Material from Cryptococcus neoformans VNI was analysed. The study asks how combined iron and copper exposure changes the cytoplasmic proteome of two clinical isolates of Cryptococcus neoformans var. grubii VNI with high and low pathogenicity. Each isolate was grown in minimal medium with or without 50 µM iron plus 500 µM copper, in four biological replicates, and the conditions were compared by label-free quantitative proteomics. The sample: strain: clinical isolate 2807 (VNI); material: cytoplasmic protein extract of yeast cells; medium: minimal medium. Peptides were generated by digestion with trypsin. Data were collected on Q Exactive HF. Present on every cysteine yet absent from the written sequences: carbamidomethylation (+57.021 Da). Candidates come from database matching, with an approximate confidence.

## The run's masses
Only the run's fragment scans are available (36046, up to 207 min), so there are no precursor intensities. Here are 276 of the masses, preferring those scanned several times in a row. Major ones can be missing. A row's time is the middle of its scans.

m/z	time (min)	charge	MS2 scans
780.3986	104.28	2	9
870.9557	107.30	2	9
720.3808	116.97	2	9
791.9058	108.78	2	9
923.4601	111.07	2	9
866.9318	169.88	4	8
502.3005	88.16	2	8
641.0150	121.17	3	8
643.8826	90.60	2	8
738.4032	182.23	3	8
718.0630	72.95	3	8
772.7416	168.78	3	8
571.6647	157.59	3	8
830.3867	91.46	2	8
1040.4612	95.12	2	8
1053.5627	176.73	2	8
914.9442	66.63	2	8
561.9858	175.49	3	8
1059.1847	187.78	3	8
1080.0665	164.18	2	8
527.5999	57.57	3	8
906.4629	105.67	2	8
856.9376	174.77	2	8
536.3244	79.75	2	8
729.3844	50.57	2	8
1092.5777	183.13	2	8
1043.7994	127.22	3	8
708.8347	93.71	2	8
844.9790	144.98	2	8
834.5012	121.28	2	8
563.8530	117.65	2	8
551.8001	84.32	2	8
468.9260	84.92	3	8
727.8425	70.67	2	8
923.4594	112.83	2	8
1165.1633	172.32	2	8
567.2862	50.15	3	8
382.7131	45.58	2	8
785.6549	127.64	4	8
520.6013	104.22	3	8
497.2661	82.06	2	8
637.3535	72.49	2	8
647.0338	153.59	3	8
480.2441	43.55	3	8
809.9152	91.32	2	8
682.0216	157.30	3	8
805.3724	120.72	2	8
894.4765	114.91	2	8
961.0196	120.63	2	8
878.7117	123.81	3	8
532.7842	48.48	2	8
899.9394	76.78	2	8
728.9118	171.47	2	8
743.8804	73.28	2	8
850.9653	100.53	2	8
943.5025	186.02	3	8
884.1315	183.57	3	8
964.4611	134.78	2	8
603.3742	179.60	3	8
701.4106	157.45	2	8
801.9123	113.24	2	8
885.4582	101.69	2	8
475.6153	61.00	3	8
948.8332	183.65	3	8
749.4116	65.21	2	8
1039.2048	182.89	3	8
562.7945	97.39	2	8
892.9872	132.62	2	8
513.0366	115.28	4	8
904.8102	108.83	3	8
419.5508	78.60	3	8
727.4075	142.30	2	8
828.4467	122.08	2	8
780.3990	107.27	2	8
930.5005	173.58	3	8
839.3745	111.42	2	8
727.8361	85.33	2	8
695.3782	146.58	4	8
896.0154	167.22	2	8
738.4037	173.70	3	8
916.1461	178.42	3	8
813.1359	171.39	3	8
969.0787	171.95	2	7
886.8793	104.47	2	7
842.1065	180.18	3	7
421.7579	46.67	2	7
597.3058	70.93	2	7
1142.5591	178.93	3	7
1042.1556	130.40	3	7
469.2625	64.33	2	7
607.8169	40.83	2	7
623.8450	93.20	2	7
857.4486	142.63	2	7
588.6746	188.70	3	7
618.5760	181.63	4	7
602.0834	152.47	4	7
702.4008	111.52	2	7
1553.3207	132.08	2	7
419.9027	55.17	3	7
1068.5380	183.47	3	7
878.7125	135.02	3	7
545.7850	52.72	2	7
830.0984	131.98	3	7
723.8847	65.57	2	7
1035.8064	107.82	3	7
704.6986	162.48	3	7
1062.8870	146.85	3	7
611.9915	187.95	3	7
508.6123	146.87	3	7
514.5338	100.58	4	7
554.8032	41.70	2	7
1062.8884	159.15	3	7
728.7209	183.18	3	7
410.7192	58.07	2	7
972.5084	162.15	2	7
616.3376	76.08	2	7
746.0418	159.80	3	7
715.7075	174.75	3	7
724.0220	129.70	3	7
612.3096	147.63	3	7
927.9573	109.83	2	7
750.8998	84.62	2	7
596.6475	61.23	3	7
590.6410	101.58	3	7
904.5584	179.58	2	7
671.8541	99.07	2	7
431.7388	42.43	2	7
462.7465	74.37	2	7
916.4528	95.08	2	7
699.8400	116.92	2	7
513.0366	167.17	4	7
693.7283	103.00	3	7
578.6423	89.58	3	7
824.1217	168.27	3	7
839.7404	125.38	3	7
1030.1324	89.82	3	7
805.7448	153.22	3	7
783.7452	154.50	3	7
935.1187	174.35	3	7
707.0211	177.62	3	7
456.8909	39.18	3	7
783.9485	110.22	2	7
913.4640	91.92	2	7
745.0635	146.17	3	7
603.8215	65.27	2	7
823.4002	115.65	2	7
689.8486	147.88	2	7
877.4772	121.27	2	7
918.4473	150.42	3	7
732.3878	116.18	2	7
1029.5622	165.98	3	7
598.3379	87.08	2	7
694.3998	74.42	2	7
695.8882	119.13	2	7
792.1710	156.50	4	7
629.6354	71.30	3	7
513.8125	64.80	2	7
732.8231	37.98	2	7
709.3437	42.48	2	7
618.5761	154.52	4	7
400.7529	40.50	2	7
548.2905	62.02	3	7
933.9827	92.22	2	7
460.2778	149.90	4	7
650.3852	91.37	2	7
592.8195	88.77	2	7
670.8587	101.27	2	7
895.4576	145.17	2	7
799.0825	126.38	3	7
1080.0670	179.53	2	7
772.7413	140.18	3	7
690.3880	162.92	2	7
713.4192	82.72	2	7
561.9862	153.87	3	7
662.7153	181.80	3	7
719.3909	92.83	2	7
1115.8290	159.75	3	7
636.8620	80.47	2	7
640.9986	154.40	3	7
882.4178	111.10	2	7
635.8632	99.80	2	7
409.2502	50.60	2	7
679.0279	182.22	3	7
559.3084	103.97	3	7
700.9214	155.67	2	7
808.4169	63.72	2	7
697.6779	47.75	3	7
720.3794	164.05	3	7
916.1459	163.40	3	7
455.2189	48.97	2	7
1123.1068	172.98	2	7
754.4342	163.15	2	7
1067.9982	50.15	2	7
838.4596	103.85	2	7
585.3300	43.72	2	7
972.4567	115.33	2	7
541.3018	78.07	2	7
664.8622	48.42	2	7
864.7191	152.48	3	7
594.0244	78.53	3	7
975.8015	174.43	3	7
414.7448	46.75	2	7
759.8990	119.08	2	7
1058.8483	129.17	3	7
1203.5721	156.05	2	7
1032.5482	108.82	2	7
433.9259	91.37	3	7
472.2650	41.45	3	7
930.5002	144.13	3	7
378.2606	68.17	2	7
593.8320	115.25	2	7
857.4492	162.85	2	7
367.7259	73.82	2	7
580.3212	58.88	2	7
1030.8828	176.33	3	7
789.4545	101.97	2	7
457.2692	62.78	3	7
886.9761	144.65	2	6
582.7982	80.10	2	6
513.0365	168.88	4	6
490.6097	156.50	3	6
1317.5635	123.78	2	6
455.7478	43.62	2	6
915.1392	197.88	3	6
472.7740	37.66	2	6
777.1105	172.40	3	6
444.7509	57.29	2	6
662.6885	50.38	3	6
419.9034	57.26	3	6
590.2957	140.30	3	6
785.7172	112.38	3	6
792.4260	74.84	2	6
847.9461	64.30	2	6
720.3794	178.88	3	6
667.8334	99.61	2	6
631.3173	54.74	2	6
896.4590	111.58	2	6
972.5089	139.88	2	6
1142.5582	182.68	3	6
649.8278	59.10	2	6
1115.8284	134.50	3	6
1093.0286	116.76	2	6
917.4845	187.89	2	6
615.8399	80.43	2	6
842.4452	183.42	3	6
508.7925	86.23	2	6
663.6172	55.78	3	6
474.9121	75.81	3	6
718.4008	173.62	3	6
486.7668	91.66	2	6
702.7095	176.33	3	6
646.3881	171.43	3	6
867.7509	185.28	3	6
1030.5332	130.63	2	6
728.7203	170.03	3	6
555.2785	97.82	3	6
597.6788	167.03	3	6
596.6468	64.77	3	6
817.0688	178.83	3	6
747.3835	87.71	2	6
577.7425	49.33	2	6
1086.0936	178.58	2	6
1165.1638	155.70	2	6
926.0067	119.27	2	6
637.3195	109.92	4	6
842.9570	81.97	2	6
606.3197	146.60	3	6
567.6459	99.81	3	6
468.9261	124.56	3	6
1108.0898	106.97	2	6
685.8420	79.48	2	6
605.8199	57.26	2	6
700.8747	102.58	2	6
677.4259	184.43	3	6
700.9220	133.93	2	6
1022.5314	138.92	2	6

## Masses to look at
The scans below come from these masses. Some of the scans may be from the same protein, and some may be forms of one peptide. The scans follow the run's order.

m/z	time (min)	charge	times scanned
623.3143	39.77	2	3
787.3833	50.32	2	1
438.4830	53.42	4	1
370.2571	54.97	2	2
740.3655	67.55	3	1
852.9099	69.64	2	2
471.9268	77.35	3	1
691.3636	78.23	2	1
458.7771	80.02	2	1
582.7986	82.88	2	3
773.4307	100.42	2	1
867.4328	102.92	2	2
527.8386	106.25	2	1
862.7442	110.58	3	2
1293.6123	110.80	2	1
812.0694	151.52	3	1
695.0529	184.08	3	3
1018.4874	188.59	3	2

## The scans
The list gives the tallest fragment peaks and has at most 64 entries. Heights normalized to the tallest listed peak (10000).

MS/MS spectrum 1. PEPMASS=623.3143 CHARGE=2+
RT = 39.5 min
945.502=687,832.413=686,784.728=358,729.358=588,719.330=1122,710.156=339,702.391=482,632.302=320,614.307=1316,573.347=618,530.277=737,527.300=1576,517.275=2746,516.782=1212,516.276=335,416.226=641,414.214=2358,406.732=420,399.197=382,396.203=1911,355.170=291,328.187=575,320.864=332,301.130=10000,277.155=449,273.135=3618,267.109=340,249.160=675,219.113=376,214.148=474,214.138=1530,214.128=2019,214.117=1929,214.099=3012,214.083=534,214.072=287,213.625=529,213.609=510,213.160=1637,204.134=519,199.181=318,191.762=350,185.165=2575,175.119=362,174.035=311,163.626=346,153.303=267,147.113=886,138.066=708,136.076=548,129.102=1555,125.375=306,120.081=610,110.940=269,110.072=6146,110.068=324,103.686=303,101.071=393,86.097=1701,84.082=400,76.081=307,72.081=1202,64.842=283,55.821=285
Peak identities: y1 +R at 175.119; y4 +PGS at 416.226; y5 +T at 517.275; y6 +D at 632.302; y7 +S at 719.330; y8 +I at 832.413; y9 +L at 945.502; b2 +HY at 301.130; b3 +L at 414.214; b4 +I at 527.300; b6 +SD at 729.358; y4-NH3 at 399.197; b3-H2O at 396.203; a2 at 273.135; precursor-H2O++ at 614.307; internal YL-CO at 249.160; internal YL at 277.155; imm(L/I) at 86.097; imm(H) at 110.072; imm(Y) at 136.076
ID: HYLISDTPGSR, probability 99%

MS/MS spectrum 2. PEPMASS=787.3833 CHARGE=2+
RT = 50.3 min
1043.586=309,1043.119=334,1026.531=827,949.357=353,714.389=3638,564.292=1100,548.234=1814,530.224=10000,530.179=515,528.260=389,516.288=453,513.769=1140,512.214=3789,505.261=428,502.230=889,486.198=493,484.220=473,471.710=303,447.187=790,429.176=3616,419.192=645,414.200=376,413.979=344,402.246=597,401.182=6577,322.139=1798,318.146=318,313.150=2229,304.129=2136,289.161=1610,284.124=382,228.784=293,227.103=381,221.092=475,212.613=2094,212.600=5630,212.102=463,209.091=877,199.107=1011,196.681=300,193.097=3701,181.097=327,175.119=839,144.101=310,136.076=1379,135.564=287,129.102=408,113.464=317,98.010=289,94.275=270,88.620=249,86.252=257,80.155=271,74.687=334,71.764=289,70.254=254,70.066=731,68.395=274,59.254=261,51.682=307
Peak identities: y1 +R at 175.119; y2 +N at 289.161; y3 +L at 402.246; y4 +N at 516.288; y6 +PT at 714.389; y9 +PNT at 1026.531; y9++ at 513.769; y10++ +T at 564.292; b2 +EP at 227.103; b3 +G at 284.124; b4 +Y at 447.187; b5 +T at 548.234; y9-NH3++ at 505.261; b2-H2O at 209.091; b4-H2O at 429.176; b5-H2O at 530.224; a2 at 199.107; a4 at 419.192; internal GY-CO at 193.097; internal PN at 212.102; internal GY at 221.092; internal GYT-H2O at 304.129; internal TPN at 313.150; internal PGY at 318.146; internal GYT at 322.139; internal TPNT at 414.200; imm(P) at 70.066; imm(Y) at 136.076
ID: EPGYTPNTPTNLNR, probability 99%

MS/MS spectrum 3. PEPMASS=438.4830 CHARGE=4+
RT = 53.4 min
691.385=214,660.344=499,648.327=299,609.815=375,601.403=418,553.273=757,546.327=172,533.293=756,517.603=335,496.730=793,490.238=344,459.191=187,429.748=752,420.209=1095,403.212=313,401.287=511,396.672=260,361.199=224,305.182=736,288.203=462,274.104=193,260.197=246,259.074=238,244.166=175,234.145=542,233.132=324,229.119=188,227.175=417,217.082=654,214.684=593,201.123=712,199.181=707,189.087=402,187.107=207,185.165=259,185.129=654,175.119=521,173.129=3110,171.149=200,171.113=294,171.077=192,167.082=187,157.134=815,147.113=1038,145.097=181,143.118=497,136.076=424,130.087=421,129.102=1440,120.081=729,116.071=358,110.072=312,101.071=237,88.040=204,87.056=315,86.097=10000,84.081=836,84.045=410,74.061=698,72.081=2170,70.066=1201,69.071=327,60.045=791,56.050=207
Peak identities: y1 +K at 147.113; y1++ at 74.061; y2 +S at 234.145; y3 +A at 305.182; y4 +D at 420.209; y5 +I at 533.293; y14+++ at 517.603; b2 +SL at 201.123; b9++ at 496.730; b10++ +L at 553.273; b11++ +I at 609.815; y1-H2O at 129.102; y1-NH3 at 130.087; a1 at 60.045; a2 at 173.129; internal LG-CO at 143.118; internal LG at 171.113; internal LI-CO at 199.181; internal LI at 227.175; internal DL at 229.119; internal DAS at 274.104; imm(P) at 70.066; imm(K-NH3) at 84.081; imm(L/I) at 86.097; imm(N) at 87.056; imm(D) at 88.040; imm(H) at 110.072
ID: SLGNDHRPDLIIDASK, probability 99%

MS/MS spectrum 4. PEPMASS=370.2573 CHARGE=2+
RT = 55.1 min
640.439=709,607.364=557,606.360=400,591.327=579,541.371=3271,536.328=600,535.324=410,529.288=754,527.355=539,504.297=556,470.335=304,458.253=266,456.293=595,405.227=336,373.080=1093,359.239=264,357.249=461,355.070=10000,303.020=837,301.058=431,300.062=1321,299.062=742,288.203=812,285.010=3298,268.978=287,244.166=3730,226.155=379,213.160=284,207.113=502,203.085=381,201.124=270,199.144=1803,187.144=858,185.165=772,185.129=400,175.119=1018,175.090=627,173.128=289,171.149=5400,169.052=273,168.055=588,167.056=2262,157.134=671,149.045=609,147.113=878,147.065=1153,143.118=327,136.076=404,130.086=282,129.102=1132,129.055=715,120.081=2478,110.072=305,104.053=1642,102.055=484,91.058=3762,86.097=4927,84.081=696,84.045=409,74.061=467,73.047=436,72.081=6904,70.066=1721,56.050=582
Peak identities: y1 +K at 147.113; y2 +P at 244.166; y3 +L at 357.249; y4 +L at 470.335; y5 +A at 541.371; y6 +V at 640.439; b2 +VV at 199.144; y1-H2O at 129.102; y1-NH3 at 130.086; y2-H2O at 226.155; a2 at 171.149; imm(P) at 70.066; imm(V) at 72.081; imm(K-NH3) at 84.081; imm(L/I) at 86.097
ID: VVALLPK, probability 95%

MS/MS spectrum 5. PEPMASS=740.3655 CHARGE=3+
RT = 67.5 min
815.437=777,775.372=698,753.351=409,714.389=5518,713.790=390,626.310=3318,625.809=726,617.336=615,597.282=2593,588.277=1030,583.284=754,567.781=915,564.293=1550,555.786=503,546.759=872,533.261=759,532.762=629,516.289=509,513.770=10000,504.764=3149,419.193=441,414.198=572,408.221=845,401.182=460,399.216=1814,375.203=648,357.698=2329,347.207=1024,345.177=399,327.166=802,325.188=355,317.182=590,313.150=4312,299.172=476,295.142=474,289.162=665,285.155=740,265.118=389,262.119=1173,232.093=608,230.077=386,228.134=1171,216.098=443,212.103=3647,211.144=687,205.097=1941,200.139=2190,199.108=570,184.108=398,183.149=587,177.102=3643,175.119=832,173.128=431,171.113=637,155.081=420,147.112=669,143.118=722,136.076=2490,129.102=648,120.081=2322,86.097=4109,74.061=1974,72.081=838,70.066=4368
Against scan 2, this peptide measures about 645.32 Da heavier. Recurring here: scan 2's y1, y2, y4, y6, y9++ and y10++.
Peak identities: y1 +R at 175.119; y2 +N at 289.162; y4 +NL at 516.289; y5 +T at 617.336; y6 +P at 714.389; y6++ at 357.698; y7 +T at 815.437; y7++ at 408.221; y9++ +PN at 513.770; y10++ +T at 564.293; b2 +GF at 205.097; b3 +G at 262.119; b4 +I at 375.203; b7 +DRE at 775.372; b10++ +PGY at 546.759; b11++ +T at 597.282; b14++ +PNT at 753.351; y7-H2O++ at 399.216; y9-H2O++ at 504.764; b11-H2O++ at 588.277; a2 at 177.102; a4 at 347.207; internal GI-CO at 143.118; internal PG at 155.081; internal GI at 171.113; internal PN-CO at 184.108; internal TP at 199.108; internal NL-CO at 200.139; internal PN at 212.103; internal NT at 216.098; internal NL at 228.134; internal YT at 265.118; internal TPN-H2O at 295.142; internal TPN at 313.150; internal TPNT at 414.198; internal PGYT at 419.193; imm(P) at 70.066; imm(T) at 74.061; imm(L/I) at 86.097; imm(F) at 120.081; imm(Y) at 136.076
ID: GFGIDREPGYTPNTPTNLNR, probability 99%

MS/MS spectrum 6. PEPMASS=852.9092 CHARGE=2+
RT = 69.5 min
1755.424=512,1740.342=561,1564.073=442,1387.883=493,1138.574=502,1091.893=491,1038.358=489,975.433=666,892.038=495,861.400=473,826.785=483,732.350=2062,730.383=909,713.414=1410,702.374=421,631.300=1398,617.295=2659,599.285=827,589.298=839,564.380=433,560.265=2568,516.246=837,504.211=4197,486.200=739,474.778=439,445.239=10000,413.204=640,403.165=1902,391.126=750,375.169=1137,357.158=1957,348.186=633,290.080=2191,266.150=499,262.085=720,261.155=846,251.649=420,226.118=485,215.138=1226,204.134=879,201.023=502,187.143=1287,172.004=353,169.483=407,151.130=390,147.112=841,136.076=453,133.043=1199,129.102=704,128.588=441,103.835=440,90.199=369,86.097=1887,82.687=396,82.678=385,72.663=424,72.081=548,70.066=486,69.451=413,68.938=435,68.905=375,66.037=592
Peak identities: y1 +K at 147.112; y2 +G at 204.134; y3 +G at 261.155; y4 +S at 348.186; y5 +P at 445.239; y6 +D at 560.265; y7 +A at 631.300; y8 +T at 732.350; y9 +E at 861.400; y10 +N at 975.433; b2 +LT at 215.138; b3 +C at 375.169; b4 +E at 504.211; b5 +L at 617.295; b6 +L at 730.383; y1-H2O at 129.102; b3-H2O at 357.158; b4-H2O at 486.200; b5-H2O at 599.285; a2 at 187.143; a5 at 589.298; internal TC at 262.085; internal CE at 290.080; internal TCE at 391.126; internal CEL at 403.165; internal CELL at 516.246; imm(P) at 70.066; imm(L/I) at 86.097; imm(C(cam)) at 133.043
ID: LTCELLNETADPSGGK, probability 99%

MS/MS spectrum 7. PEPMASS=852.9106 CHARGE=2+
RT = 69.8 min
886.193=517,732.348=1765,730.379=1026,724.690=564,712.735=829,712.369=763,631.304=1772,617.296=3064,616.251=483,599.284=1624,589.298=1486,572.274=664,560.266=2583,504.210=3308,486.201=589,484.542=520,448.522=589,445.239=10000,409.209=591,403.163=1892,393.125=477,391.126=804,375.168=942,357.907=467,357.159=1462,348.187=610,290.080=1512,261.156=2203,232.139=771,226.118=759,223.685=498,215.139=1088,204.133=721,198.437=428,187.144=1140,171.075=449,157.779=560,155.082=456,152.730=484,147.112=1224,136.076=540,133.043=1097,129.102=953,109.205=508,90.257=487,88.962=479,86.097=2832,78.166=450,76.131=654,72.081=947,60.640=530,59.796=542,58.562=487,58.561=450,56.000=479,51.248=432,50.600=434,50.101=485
Same precursor as scan 6 and at about the same time. The peaks in common include scan 6's y1, y2, y3, y4, y5, y6, y7 and y8.
Peak identities: y1 +K at 147.112; y2 +G at 204.133; y3 +G at 261.156; y4 +S at 348.187; y5 +P at 445.239; y6 +D at 560.266; y7 +A at 631.304; y8 +T at 732.348; b2 +LT at 215.139; b3 +C at 375.168; b4 +E at 504.210; b5 +L at 617.296; b6 +L at 730.379; y1-H2O at 129.102; b3-H2O at 357.159; b4-H2O at 486.201; b5-H2O at 599.284; b6-H2O at 712.369; a2 at 187.144; a5 at 589.298; internal CE at 290.080; internal TCE at 391.126; internal CEL at 403.163; imm(L/I) at 86.097; imm(C(cam)) at 133.043
ID: LTCELLNETADPSGGK, probability 99%

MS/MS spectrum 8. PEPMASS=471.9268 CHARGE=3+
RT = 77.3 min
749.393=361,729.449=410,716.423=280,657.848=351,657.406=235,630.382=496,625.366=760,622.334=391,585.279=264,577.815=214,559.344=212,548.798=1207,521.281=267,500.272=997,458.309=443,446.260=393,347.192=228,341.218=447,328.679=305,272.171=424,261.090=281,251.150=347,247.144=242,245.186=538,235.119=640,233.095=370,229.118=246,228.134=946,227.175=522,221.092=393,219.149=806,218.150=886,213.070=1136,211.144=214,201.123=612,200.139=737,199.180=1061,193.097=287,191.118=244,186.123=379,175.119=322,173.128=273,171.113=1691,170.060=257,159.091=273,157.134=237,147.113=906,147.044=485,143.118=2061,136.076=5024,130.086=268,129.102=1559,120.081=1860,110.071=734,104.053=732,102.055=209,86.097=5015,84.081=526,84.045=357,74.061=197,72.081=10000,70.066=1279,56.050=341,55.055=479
Peak identities: y1 +R at 175.119; y2 +P at 272.171; y6 at 749.393; y8++ +HL at 500.272; y9++ +P at 548.798; y10++ +F at 622.334; y11++ +A at 657.848; b2 +VA at 171.113; y4-NH3++ at 228.134; a2 at 143.118; internal SL-CO at 173.128; internal SL at 201.123; internal LP at 211.144; internal PH at 235.119; internal HL at 251.150; imm(P) at 70.066; imm(V) at 72.081; imm(L/I) at 86.097; imm(H) at 110.071; imm(F) at 120.081; imm(Y) at 136.076
ID: VAFPHLYNSLPR, probability 99%
Further peaks fit a co-eluting peptide: YGLNHVVALVEAK, charge 3, m/z 471.60; its peaks: y1 at 147.113; y2 at 218.150; b2 at 221.092; y3 at 347.192; y4 at 446.260; y5 at 559.344; b5 at 585.279; y6 at 630.382; y7 at 729.449

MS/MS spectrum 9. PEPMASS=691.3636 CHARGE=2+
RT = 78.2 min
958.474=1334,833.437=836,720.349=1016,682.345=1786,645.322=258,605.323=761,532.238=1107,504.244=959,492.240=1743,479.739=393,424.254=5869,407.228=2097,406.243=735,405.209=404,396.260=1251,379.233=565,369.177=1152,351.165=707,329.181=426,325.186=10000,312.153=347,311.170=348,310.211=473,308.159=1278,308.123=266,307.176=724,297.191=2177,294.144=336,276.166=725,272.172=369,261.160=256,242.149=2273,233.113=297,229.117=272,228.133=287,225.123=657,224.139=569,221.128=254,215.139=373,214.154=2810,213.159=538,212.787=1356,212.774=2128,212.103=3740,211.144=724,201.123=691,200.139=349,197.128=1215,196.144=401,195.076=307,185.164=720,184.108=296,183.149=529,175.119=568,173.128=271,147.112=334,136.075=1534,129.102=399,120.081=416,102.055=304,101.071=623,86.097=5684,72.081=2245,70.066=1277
Peak identities: y1 +R at 175.119; y8 at 958.474; y8++ at 479.739; b2 +NP at 212.103; b3 +L at 325.186; b4 +V at 424.254; b2-NH3 at 195.076; b3-H2O at 307.176; b3-NH3 at 308.159; b4-H2O at 406.243; b4-NH3 at 407.228; a2 at 184.108; a3 at 297.191; a4 at 396.260; internal VT-CO at 173.128; internal PL-CO at 183.149; internal LV-CO at 185.164; internal VP at 197.128; internal VT at 201.123; internal PL at 211.144; internal LV at 213.159; internal PLV at 310.211; imm(P) at 70.066; imm(V) at 72.081; imm(L/I) at 86.097; imm(E) at 102.055
ID: NPLVPVTNEGWR, probability 90%
Further peaks fit a co-eluting peptide: QLSGYLDISETR, charge 2, m/z 691.35; its peaks: b2 at 242.149; y2 at 276.166; b3 at 329.181; y3 at 405.209; y4 at 492.240; y5 at 605.323; y6 at 720.349; y7 at 833.437

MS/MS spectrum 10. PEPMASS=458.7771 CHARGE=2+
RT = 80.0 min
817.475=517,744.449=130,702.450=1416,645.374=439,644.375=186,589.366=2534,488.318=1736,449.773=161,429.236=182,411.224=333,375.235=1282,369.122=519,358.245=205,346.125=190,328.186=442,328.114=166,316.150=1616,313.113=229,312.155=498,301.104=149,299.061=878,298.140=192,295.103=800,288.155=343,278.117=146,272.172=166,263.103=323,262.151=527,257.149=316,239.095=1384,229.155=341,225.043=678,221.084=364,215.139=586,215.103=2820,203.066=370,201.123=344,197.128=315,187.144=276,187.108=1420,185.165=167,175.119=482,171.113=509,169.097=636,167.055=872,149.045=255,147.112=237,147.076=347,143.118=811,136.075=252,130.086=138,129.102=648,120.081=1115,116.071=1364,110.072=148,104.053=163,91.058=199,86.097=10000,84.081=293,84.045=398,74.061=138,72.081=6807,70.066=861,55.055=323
Peak identities: y1 +R at 175.119; y2 +S at 262.151; y3 +L at 375.235; y4 +L at 488.318; y5 +T at 589.366; y6 +L at 702.450; y7 +D at 817.475; b2 +VD at 215.103; b3 +L at 328.186; b4 +T at 429.236; b4-H2O at 411.224; a2 at 187.108; precursor-H2O++ at 449.773; internal LT-CO at 187.144; internal LT-H2O at 197.128; internal LS at 201.123; internal LT at 215.139; imm(V) at 72.081; imm(T) at 74.061; imm(L/I) at 86.097
ID: VDLTLLSR, probability 99%

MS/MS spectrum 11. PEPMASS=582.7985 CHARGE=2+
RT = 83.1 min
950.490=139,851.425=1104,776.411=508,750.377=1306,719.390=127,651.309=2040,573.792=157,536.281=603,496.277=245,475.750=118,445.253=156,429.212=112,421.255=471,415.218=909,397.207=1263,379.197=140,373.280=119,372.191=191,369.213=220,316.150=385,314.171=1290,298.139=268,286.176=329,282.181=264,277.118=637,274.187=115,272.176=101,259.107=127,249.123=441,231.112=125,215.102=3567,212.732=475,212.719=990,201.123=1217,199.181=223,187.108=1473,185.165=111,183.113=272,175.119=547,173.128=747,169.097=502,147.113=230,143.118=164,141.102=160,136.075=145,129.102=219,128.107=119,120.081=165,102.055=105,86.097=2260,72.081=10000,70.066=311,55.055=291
Peak identities: y1 +R at 175.119; y2 +V at 274.187; y3 +F at 421.255; y4 +D at 536.281; y5 +D at 651.309; y6 +V at 750.377; y7 +T at 851.425; y8 +V at 950.490; y8++ at 475.750; b2 +VD at 215.102; b3 +V at 314.171; b4 +T at 415.218; b4-H2O at 397.207; b5-H2O at 496.277; a2 at 187.108; a3 at 286.176; precursor-H2O++ at 573.792; internal VT-CO at 173.128; internal VT-H2O at 183.113; internal VT at 201.123; internal DVT-H2O at 298.139; internal DVT at 316.150; imm(V) at 72.081; imm(F) at 120.081
ID: VDVTVDDFVR, probability 99%

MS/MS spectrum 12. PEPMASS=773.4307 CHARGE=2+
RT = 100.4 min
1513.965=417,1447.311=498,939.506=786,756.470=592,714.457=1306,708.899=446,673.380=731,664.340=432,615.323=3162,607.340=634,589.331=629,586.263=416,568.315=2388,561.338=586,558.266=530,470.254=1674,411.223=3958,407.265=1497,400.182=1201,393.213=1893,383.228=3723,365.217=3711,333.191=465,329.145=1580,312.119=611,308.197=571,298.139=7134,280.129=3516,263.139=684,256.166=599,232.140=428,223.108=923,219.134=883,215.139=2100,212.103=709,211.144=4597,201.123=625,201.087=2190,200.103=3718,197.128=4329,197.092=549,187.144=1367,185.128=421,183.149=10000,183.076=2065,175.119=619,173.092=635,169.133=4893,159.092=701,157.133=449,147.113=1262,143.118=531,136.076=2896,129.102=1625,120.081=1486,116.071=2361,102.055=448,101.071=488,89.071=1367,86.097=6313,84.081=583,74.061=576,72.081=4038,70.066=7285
Peak identities: y1 +K at 147.113; y2 +W at 333.191; y5 +PGQ at 615.323; y8 +PNI at 939.506; y8++ at 470.254; y10++ +PV at 568.315; y12++ +PI at 673.380; y13++ +A at 708.899; b2 +EA at 201.087; b3 +P at 298.139; b4 +I at 411.223; b6 +PV at 607.340; y1-H2O at 129.102; b2-H2O at 183.076; b3-H2O at 280.129; b4-H2O at 393.213; b6-H2O at 589.331; a1 at 102.055; a2 at 173.092; a4 at 383.228; internal PV-CO at 169.133; internal PI-CO at 183.149; internal PV at 197.128; internal PI at 211.144; internal PN at 212.103; internal PIP at 308.197; internal PIPV at 407.265; imm(P) at 70.066; imm(V) at 72.081; imm(K-NH3) at 84.081; imm(L/I) at 86.097; imm(Q) at 101.071; imm(W) at 159.092
ID: EAPIPVPNIPGQWK, probability 90%

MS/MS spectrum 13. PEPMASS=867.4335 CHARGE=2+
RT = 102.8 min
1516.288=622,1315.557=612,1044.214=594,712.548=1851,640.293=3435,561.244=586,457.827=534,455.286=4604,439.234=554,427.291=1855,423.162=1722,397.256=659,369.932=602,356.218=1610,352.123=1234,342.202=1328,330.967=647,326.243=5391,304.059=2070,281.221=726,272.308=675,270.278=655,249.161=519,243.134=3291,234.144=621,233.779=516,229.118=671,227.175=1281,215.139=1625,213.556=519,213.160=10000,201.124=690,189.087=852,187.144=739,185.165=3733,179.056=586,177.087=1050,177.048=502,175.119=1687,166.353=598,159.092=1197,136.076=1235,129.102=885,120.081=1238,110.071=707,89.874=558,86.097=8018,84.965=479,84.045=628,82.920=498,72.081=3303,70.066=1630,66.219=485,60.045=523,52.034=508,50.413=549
Peak identities: y1 +R at 175.119; y11++ at 640.293; b2 +VL at 213.160; b3 +L at 326.243; b4 +E at 455.286; a2 at 185.165; a4 at 427.291; internal LD-CO at 201.124; internal LE-CO at 215.139; internal LL at 227.175; internal LD at 229.118; internal LE at 243.134; internal ILD at 342.202; internal LLE at 356.218; imm(S) at 60.045; imm(P) at 70.066; imm(V) at 72.081; imm(E-H2O) at 84.045; imm(L/I) at 86.097; imm(Y) at 136.076
ID: VLLEPGYILDEDSDR, probability 90%

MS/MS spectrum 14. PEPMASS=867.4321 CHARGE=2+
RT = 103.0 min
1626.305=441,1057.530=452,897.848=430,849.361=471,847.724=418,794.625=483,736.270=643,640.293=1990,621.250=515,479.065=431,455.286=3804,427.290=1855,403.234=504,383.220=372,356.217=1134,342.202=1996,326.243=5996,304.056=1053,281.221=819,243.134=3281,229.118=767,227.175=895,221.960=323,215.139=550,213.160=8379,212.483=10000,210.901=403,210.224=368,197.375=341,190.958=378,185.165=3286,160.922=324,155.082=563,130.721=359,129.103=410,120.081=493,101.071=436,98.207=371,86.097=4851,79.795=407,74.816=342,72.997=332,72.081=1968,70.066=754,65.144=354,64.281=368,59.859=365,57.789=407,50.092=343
Same precursor as scan 13 and at about the same time. Shared peaks include scan 13's b2, b3, b4 and y11++.
Peak identities: y5 at 621.250; y6 +D at 736.270; y7 +L at 849.361; y11++ at 640.293; b2 +VL at 213.160; b3 +L at 326.243; b4 +E at 455.286; a2 at 185.165; a4 at 427.290; internal PG at 155.082; internal LE-CO at 215.139; internal LL at 227.175; internal LD at 229.118; internal LE at 243.134; internal ILD at 342.202; internal LLE at 356.217; imm(P) at 70.066; imm(V) at 72.081; imm(L/I) at 86.097
ID: VLLEPGYILDEDSDR, probability 90%

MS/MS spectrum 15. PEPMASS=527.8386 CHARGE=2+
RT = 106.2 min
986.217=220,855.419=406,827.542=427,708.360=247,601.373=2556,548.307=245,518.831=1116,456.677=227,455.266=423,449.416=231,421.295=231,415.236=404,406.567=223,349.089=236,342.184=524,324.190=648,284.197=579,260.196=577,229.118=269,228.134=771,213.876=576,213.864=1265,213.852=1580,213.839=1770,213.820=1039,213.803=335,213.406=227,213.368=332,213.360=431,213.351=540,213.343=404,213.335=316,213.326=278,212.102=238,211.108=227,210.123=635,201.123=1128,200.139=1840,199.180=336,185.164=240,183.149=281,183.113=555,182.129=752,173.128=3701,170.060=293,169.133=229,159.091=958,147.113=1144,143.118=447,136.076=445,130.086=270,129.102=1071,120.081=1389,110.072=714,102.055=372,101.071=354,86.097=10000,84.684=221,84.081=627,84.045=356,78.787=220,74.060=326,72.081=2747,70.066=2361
Peak identities: y1 +K at 147.113; y2 +L at 260.196; y5 +PML at 601.373; y7 +LL at 827.542; b2 +QV at 228.134; y1-H2O at 129.102; y1-NH3 at 130.086; b2-H2O at 210.123; b2-NH3 at 211.108; b3-NH3 at 324.190; a1 at 101.071; a2 at 200.139; precursor-H2O++ at 518.831; internal LPM at 342.184; internal LLPM at 455.266; imm(P) at 70.066; imm(V) at 72.081; imm(Q-NH3) at 84.045; imm(K-NH3) at 84.081; imm(L/I) at 86.097
ID: QVLLPMLLK, probability 95%

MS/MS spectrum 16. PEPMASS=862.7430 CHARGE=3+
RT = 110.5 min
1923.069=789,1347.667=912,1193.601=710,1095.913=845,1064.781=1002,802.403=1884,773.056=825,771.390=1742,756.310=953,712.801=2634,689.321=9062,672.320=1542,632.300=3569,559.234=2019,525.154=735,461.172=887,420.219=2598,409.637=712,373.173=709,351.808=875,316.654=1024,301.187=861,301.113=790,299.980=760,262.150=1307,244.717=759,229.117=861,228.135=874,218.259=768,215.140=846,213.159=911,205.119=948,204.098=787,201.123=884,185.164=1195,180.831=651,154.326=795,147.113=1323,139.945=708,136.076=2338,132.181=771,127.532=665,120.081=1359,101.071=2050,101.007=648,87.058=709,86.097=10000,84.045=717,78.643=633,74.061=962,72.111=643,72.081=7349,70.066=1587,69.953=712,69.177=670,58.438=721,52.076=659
Peak identities: y2 +SR at 262.150; y4 +GT at 420.219; y6 +PD at 632.300; y6++ at 316.654; y7 +G at 689.321; y8 +L at 802.403; b6 at 559.234; b7 +L at 672.320; b8 +V at 771.390; internal VL-CO at 185.164; internal EV-CO at 201.123; internal VL at 213.159; internal VQ at 228.135; internal EV at 229.117; internal GDQ at 301.113; internal GSEV at 373.173; imm(P) at 70.066; imm(V) at 72.081; imm(T) at 74.061; imm(E-H2O) at 84.045; imm(L/I) at 86.097; imm(Q) at 101.071
ID: ADGSEVLVEDVQEGDQLLGPDGTSR, probability 90%

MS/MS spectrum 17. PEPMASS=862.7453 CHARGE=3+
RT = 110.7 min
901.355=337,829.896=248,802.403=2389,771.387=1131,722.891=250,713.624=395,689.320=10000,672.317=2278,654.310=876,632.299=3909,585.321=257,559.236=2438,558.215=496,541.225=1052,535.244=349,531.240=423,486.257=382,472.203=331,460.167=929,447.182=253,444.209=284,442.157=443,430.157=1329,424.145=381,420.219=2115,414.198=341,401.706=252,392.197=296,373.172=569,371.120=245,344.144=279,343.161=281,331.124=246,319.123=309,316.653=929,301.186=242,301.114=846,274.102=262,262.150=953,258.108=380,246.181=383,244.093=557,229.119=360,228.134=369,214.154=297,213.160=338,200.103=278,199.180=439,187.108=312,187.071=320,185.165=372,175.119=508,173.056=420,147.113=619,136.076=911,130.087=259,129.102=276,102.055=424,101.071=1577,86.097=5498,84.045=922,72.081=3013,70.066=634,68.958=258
The same precursor as scan 16 and at about the same time. The peaks in common include that scan's b7, b8, y2, y4, y6, y6++, y7 and y8.
Peak identities: y1 +R at 175.119; y2 +S at 262.150; y4 +GT at 420.219; y5 +D at 535.244; y6 +P at 632.299; y6++ at 316.653; y7 +G at 689.320; y8 +L at 802.403; y8++ at 401.706; b2 +AD at 187.071; b3 +G at 244.093; b4 +S at 331.124; b5 +E at 460.167; b6 +V at 559.236; b7 +L at 672.317; b8 +V at 771.387; b5-H2O at 442.157; b6-H2O at 541.225; b7-H2O at 654.310; a6 at 531.240; internal DG at 173.056; internal VL-CO at 185.165; internal VL at 213.160; internal VQ at 228.134; internal EV at 229.119; internal QE at 258.108; internal GSE at 274.102; internal GDQ at 301.114; internal DVQ at 343.161; internal VED at 344.144; internal GSEV at 373.172; internal VQEG at 414.198; internal QEGD at 430.157; internal EDVQ at 472.203; imm(P) at 70.066; imm(V) at 72.081; imm(E-H2O) at 84.045; imm(L/I) at 86.097; imm(Q) at 101.071; imm(E) at 102.055
ID: ADGSEVLVEDVQEGDQLLGPDGTSR, probability 99%

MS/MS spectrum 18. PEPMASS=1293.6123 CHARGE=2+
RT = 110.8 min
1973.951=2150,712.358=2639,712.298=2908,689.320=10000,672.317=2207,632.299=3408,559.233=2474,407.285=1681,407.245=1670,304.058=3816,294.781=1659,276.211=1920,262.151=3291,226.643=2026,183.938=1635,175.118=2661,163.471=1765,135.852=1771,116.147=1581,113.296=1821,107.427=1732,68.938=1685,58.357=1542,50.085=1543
The same neutral mass as scan 16, at another charge and at about the same time. Shared peaks include scan 16's b6, b7, y2, y6 and y7.
Peak identities: y1 +R at 175.118; y2 +S at 262.151; y6 at 632.299; y7 +G at 689.320; b6 at 559.233; b7 +L at 672.317
ID: ADGSEVLVEDVQEGDQLLGPDGTSR, probability 90%

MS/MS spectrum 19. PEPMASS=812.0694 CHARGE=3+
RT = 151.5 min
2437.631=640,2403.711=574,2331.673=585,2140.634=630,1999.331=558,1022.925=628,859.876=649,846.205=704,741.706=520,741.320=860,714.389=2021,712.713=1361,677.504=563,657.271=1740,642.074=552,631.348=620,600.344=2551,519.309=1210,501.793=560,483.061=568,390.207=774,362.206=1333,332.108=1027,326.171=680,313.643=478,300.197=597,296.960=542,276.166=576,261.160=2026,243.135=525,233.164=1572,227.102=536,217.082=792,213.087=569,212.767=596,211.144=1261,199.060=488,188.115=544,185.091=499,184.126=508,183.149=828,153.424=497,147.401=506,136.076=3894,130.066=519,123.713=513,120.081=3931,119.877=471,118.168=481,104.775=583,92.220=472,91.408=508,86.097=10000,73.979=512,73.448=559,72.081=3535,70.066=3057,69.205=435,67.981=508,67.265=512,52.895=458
Peak identities: y3 +SQR at 390.207; y5 +PI at 600.344; y6 +N at 714.389; y9++ +PLI at 519.309; b2 +TD at 217.082; b3 +D at 332.108; b6 +PDL at 657.271; internal LP-CO at 183.149; internal DP-CO at 185.091; internal LP at 211.144; internal DP at 213.087; internal PDL at 326.171; internal PAFYFD at 741.320; imm(P) at 70.066; imm(L/I) at 86.097; imm(F) at 120.081; imm(Y) at 136.076
ID: TDDPDLPAFYFDPLINPISQR, probability 90%

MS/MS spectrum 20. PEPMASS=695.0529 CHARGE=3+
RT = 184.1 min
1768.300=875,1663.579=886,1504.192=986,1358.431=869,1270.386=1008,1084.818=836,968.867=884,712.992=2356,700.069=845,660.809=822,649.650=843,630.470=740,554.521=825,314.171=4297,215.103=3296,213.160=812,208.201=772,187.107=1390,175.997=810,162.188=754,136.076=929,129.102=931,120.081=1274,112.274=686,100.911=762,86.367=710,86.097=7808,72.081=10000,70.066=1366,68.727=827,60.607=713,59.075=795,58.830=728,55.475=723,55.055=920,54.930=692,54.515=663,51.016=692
Peak identities: none made
ID: unknown

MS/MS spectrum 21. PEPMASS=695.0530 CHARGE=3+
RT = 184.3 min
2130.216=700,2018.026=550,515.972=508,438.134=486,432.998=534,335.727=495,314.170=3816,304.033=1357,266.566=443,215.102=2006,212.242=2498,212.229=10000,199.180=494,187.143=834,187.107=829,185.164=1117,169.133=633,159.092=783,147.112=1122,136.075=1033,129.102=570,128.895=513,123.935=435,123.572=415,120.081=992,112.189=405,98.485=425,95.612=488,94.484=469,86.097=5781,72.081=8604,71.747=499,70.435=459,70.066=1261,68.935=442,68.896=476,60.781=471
Peak identities: y1 +K at 147.112; b2 +VD at 215.102; b3 +V at 314.170; y1-H2O at 129.102; a2 at 187.107; imm(V) at 72.081; imm(L/I) at 86.097; imm(F) at 120.081
ID: VDVISALGGVEGILEHSLFK, probability 55%

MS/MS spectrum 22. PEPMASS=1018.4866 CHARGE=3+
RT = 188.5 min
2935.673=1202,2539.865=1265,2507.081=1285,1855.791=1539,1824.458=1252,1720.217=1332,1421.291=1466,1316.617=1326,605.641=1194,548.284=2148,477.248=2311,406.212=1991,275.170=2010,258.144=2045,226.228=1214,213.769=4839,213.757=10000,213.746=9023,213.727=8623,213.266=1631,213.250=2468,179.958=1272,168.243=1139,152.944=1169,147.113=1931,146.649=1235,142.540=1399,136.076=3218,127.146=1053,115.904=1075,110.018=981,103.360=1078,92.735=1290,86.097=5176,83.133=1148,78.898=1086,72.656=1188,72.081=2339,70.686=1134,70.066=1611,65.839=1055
Peak identities: y1 +K at 147.113; y2 +Q at 275.170; y3 +M at 406.212; y4 +A at 477.248; y5 +A at 548.284; y2-NH3 at 258.144; imm(V) at 72.081; imm(L/I) at 86.097; imm(Y) at 136.076
ID: ISLDELQEEIAELEDYVQSSDVAAMQK, probability 60%

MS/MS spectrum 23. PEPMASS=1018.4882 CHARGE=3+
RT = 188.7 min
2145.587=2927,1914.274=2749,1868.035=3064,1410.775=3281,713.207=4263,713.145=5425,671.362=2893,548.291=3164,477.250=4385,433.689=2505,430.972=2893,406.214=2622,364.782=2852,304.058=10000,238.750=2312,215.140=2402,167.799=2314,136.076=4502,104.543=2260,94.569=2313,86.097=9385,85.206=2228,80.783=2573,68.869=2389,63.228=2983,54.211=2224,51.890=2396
Peak identities: y3 +MQK at 406.214; y4 +A at 477.250; y5 +A at 548.291; b6 at 671.362; imm(L/I) at 86.097; imm(Y) at 136.076
ID: ISLDELQEEIAELEDYVQSSDVAAMQK, probability 60%

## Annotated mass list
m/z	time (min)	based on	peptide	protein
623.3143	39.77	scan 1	HYLISDTPGSR	CAP64 gene product-related (J9VMB3)
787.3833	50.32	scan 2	EPGYTPNTPTNLNR	CAP64 gene product-related (J9VMB3)
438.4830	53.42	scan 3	SLGNDHRPDLIIDASK	Alcohol dehydrogenase (J9VRL5)
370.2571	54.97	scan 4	VVALLPK	Alcohol dehydrogenase (J9VRL5)
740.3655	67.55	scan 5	GFGIDREPGYTPNTPTNLNR	CAP64 gene product-related (J9VMB3)
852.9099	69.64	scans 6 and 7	LTCELLNETADPSGGK	CAP64 gene product-related (J9VMB3)
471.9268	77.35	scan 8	VAFPHLYNSLPR	Pre-mRNA-processing-splicing factor 8 (J9VI50)
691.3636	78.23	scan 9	NPLVPVTNEGWR	CAP64 gene product-related (J9VMB3)
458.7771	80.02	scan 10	VDLTLLSR	Pre-mRNA-processing-splicing factor 8 (J9VI50)
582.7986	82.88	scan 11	VDVTVDDFVR	Pre-mRNA-processing-splicing factor 8 (J9VI50)
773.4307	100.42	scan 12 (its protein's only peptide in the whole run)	EAPIPVPNIPGQWK	DNA topoisomerase I (J9VR61) (rests on one peptide)
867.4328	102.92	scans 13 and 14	VLLEPGYILDEDSDR	HAM1
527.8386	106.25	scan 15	QVLLPMLLK	HAM1
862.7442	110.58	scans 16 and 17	ADGSEVLVEDVQEGDQLLGPDGTSR	Pre-mRNA-processing-splicing factor 8 (J9VI50)
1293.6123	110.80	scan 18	ADGSEVLVEDVQEGDQLLGPDGTSR	Pre-mRNA-processing-splicing factor 8 (J9VI50)
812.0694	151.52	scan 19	TDDPDLPAFYFDPLINPISQR	Pre-mRNA-processing-splicing factor 8 (J9VI50)
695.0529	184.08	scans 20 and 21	VDVISALGGVEGILEHSLFK (uncertain)	Pre-mRNA-processing-splicing factor 8 (J9VI50), if the peptide is right
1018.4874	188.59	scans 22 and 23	ISLDELQEEIAELEDYVQSSDVAAMQK (uncertain)	Elongation factor 1-beta (J9VQK8), if the peptide is right

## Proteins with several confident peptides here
- Scans 1, 2, 5, 6, 7 and 9: 5 peptides of CAP64 gene product-related (CNAG_00701, J9VMB3). These scans cover residues 132-151, 386-397, 405-415 and 483-498 of its 508 residues.
- Scans 3 and 4: 2 peptides of Alcohol dehydrogenase (CNAG_05723, J9VRL5). These scans cover residues 91-97 and 214-229 of its 357 residues.
- Scans 8, 10, 11, 16, 17, 18 and 19: 5 peptides of Pre-mRNA-processing-splicing factor 8 (CNAG_00147, J9VI50). These scans cover residues 325-336, 353-373, 1010-1017, 1541-1565 and 1625-1634 of its 2531 residues. Scan 21 may belong here too.
- Scans 13, 14 and 15: 2 peptides of Putative cell signaling protein HAM1 (HAM1, J9VVE7). These scans cover residues 493-507 and 582-590 of its 908 residues.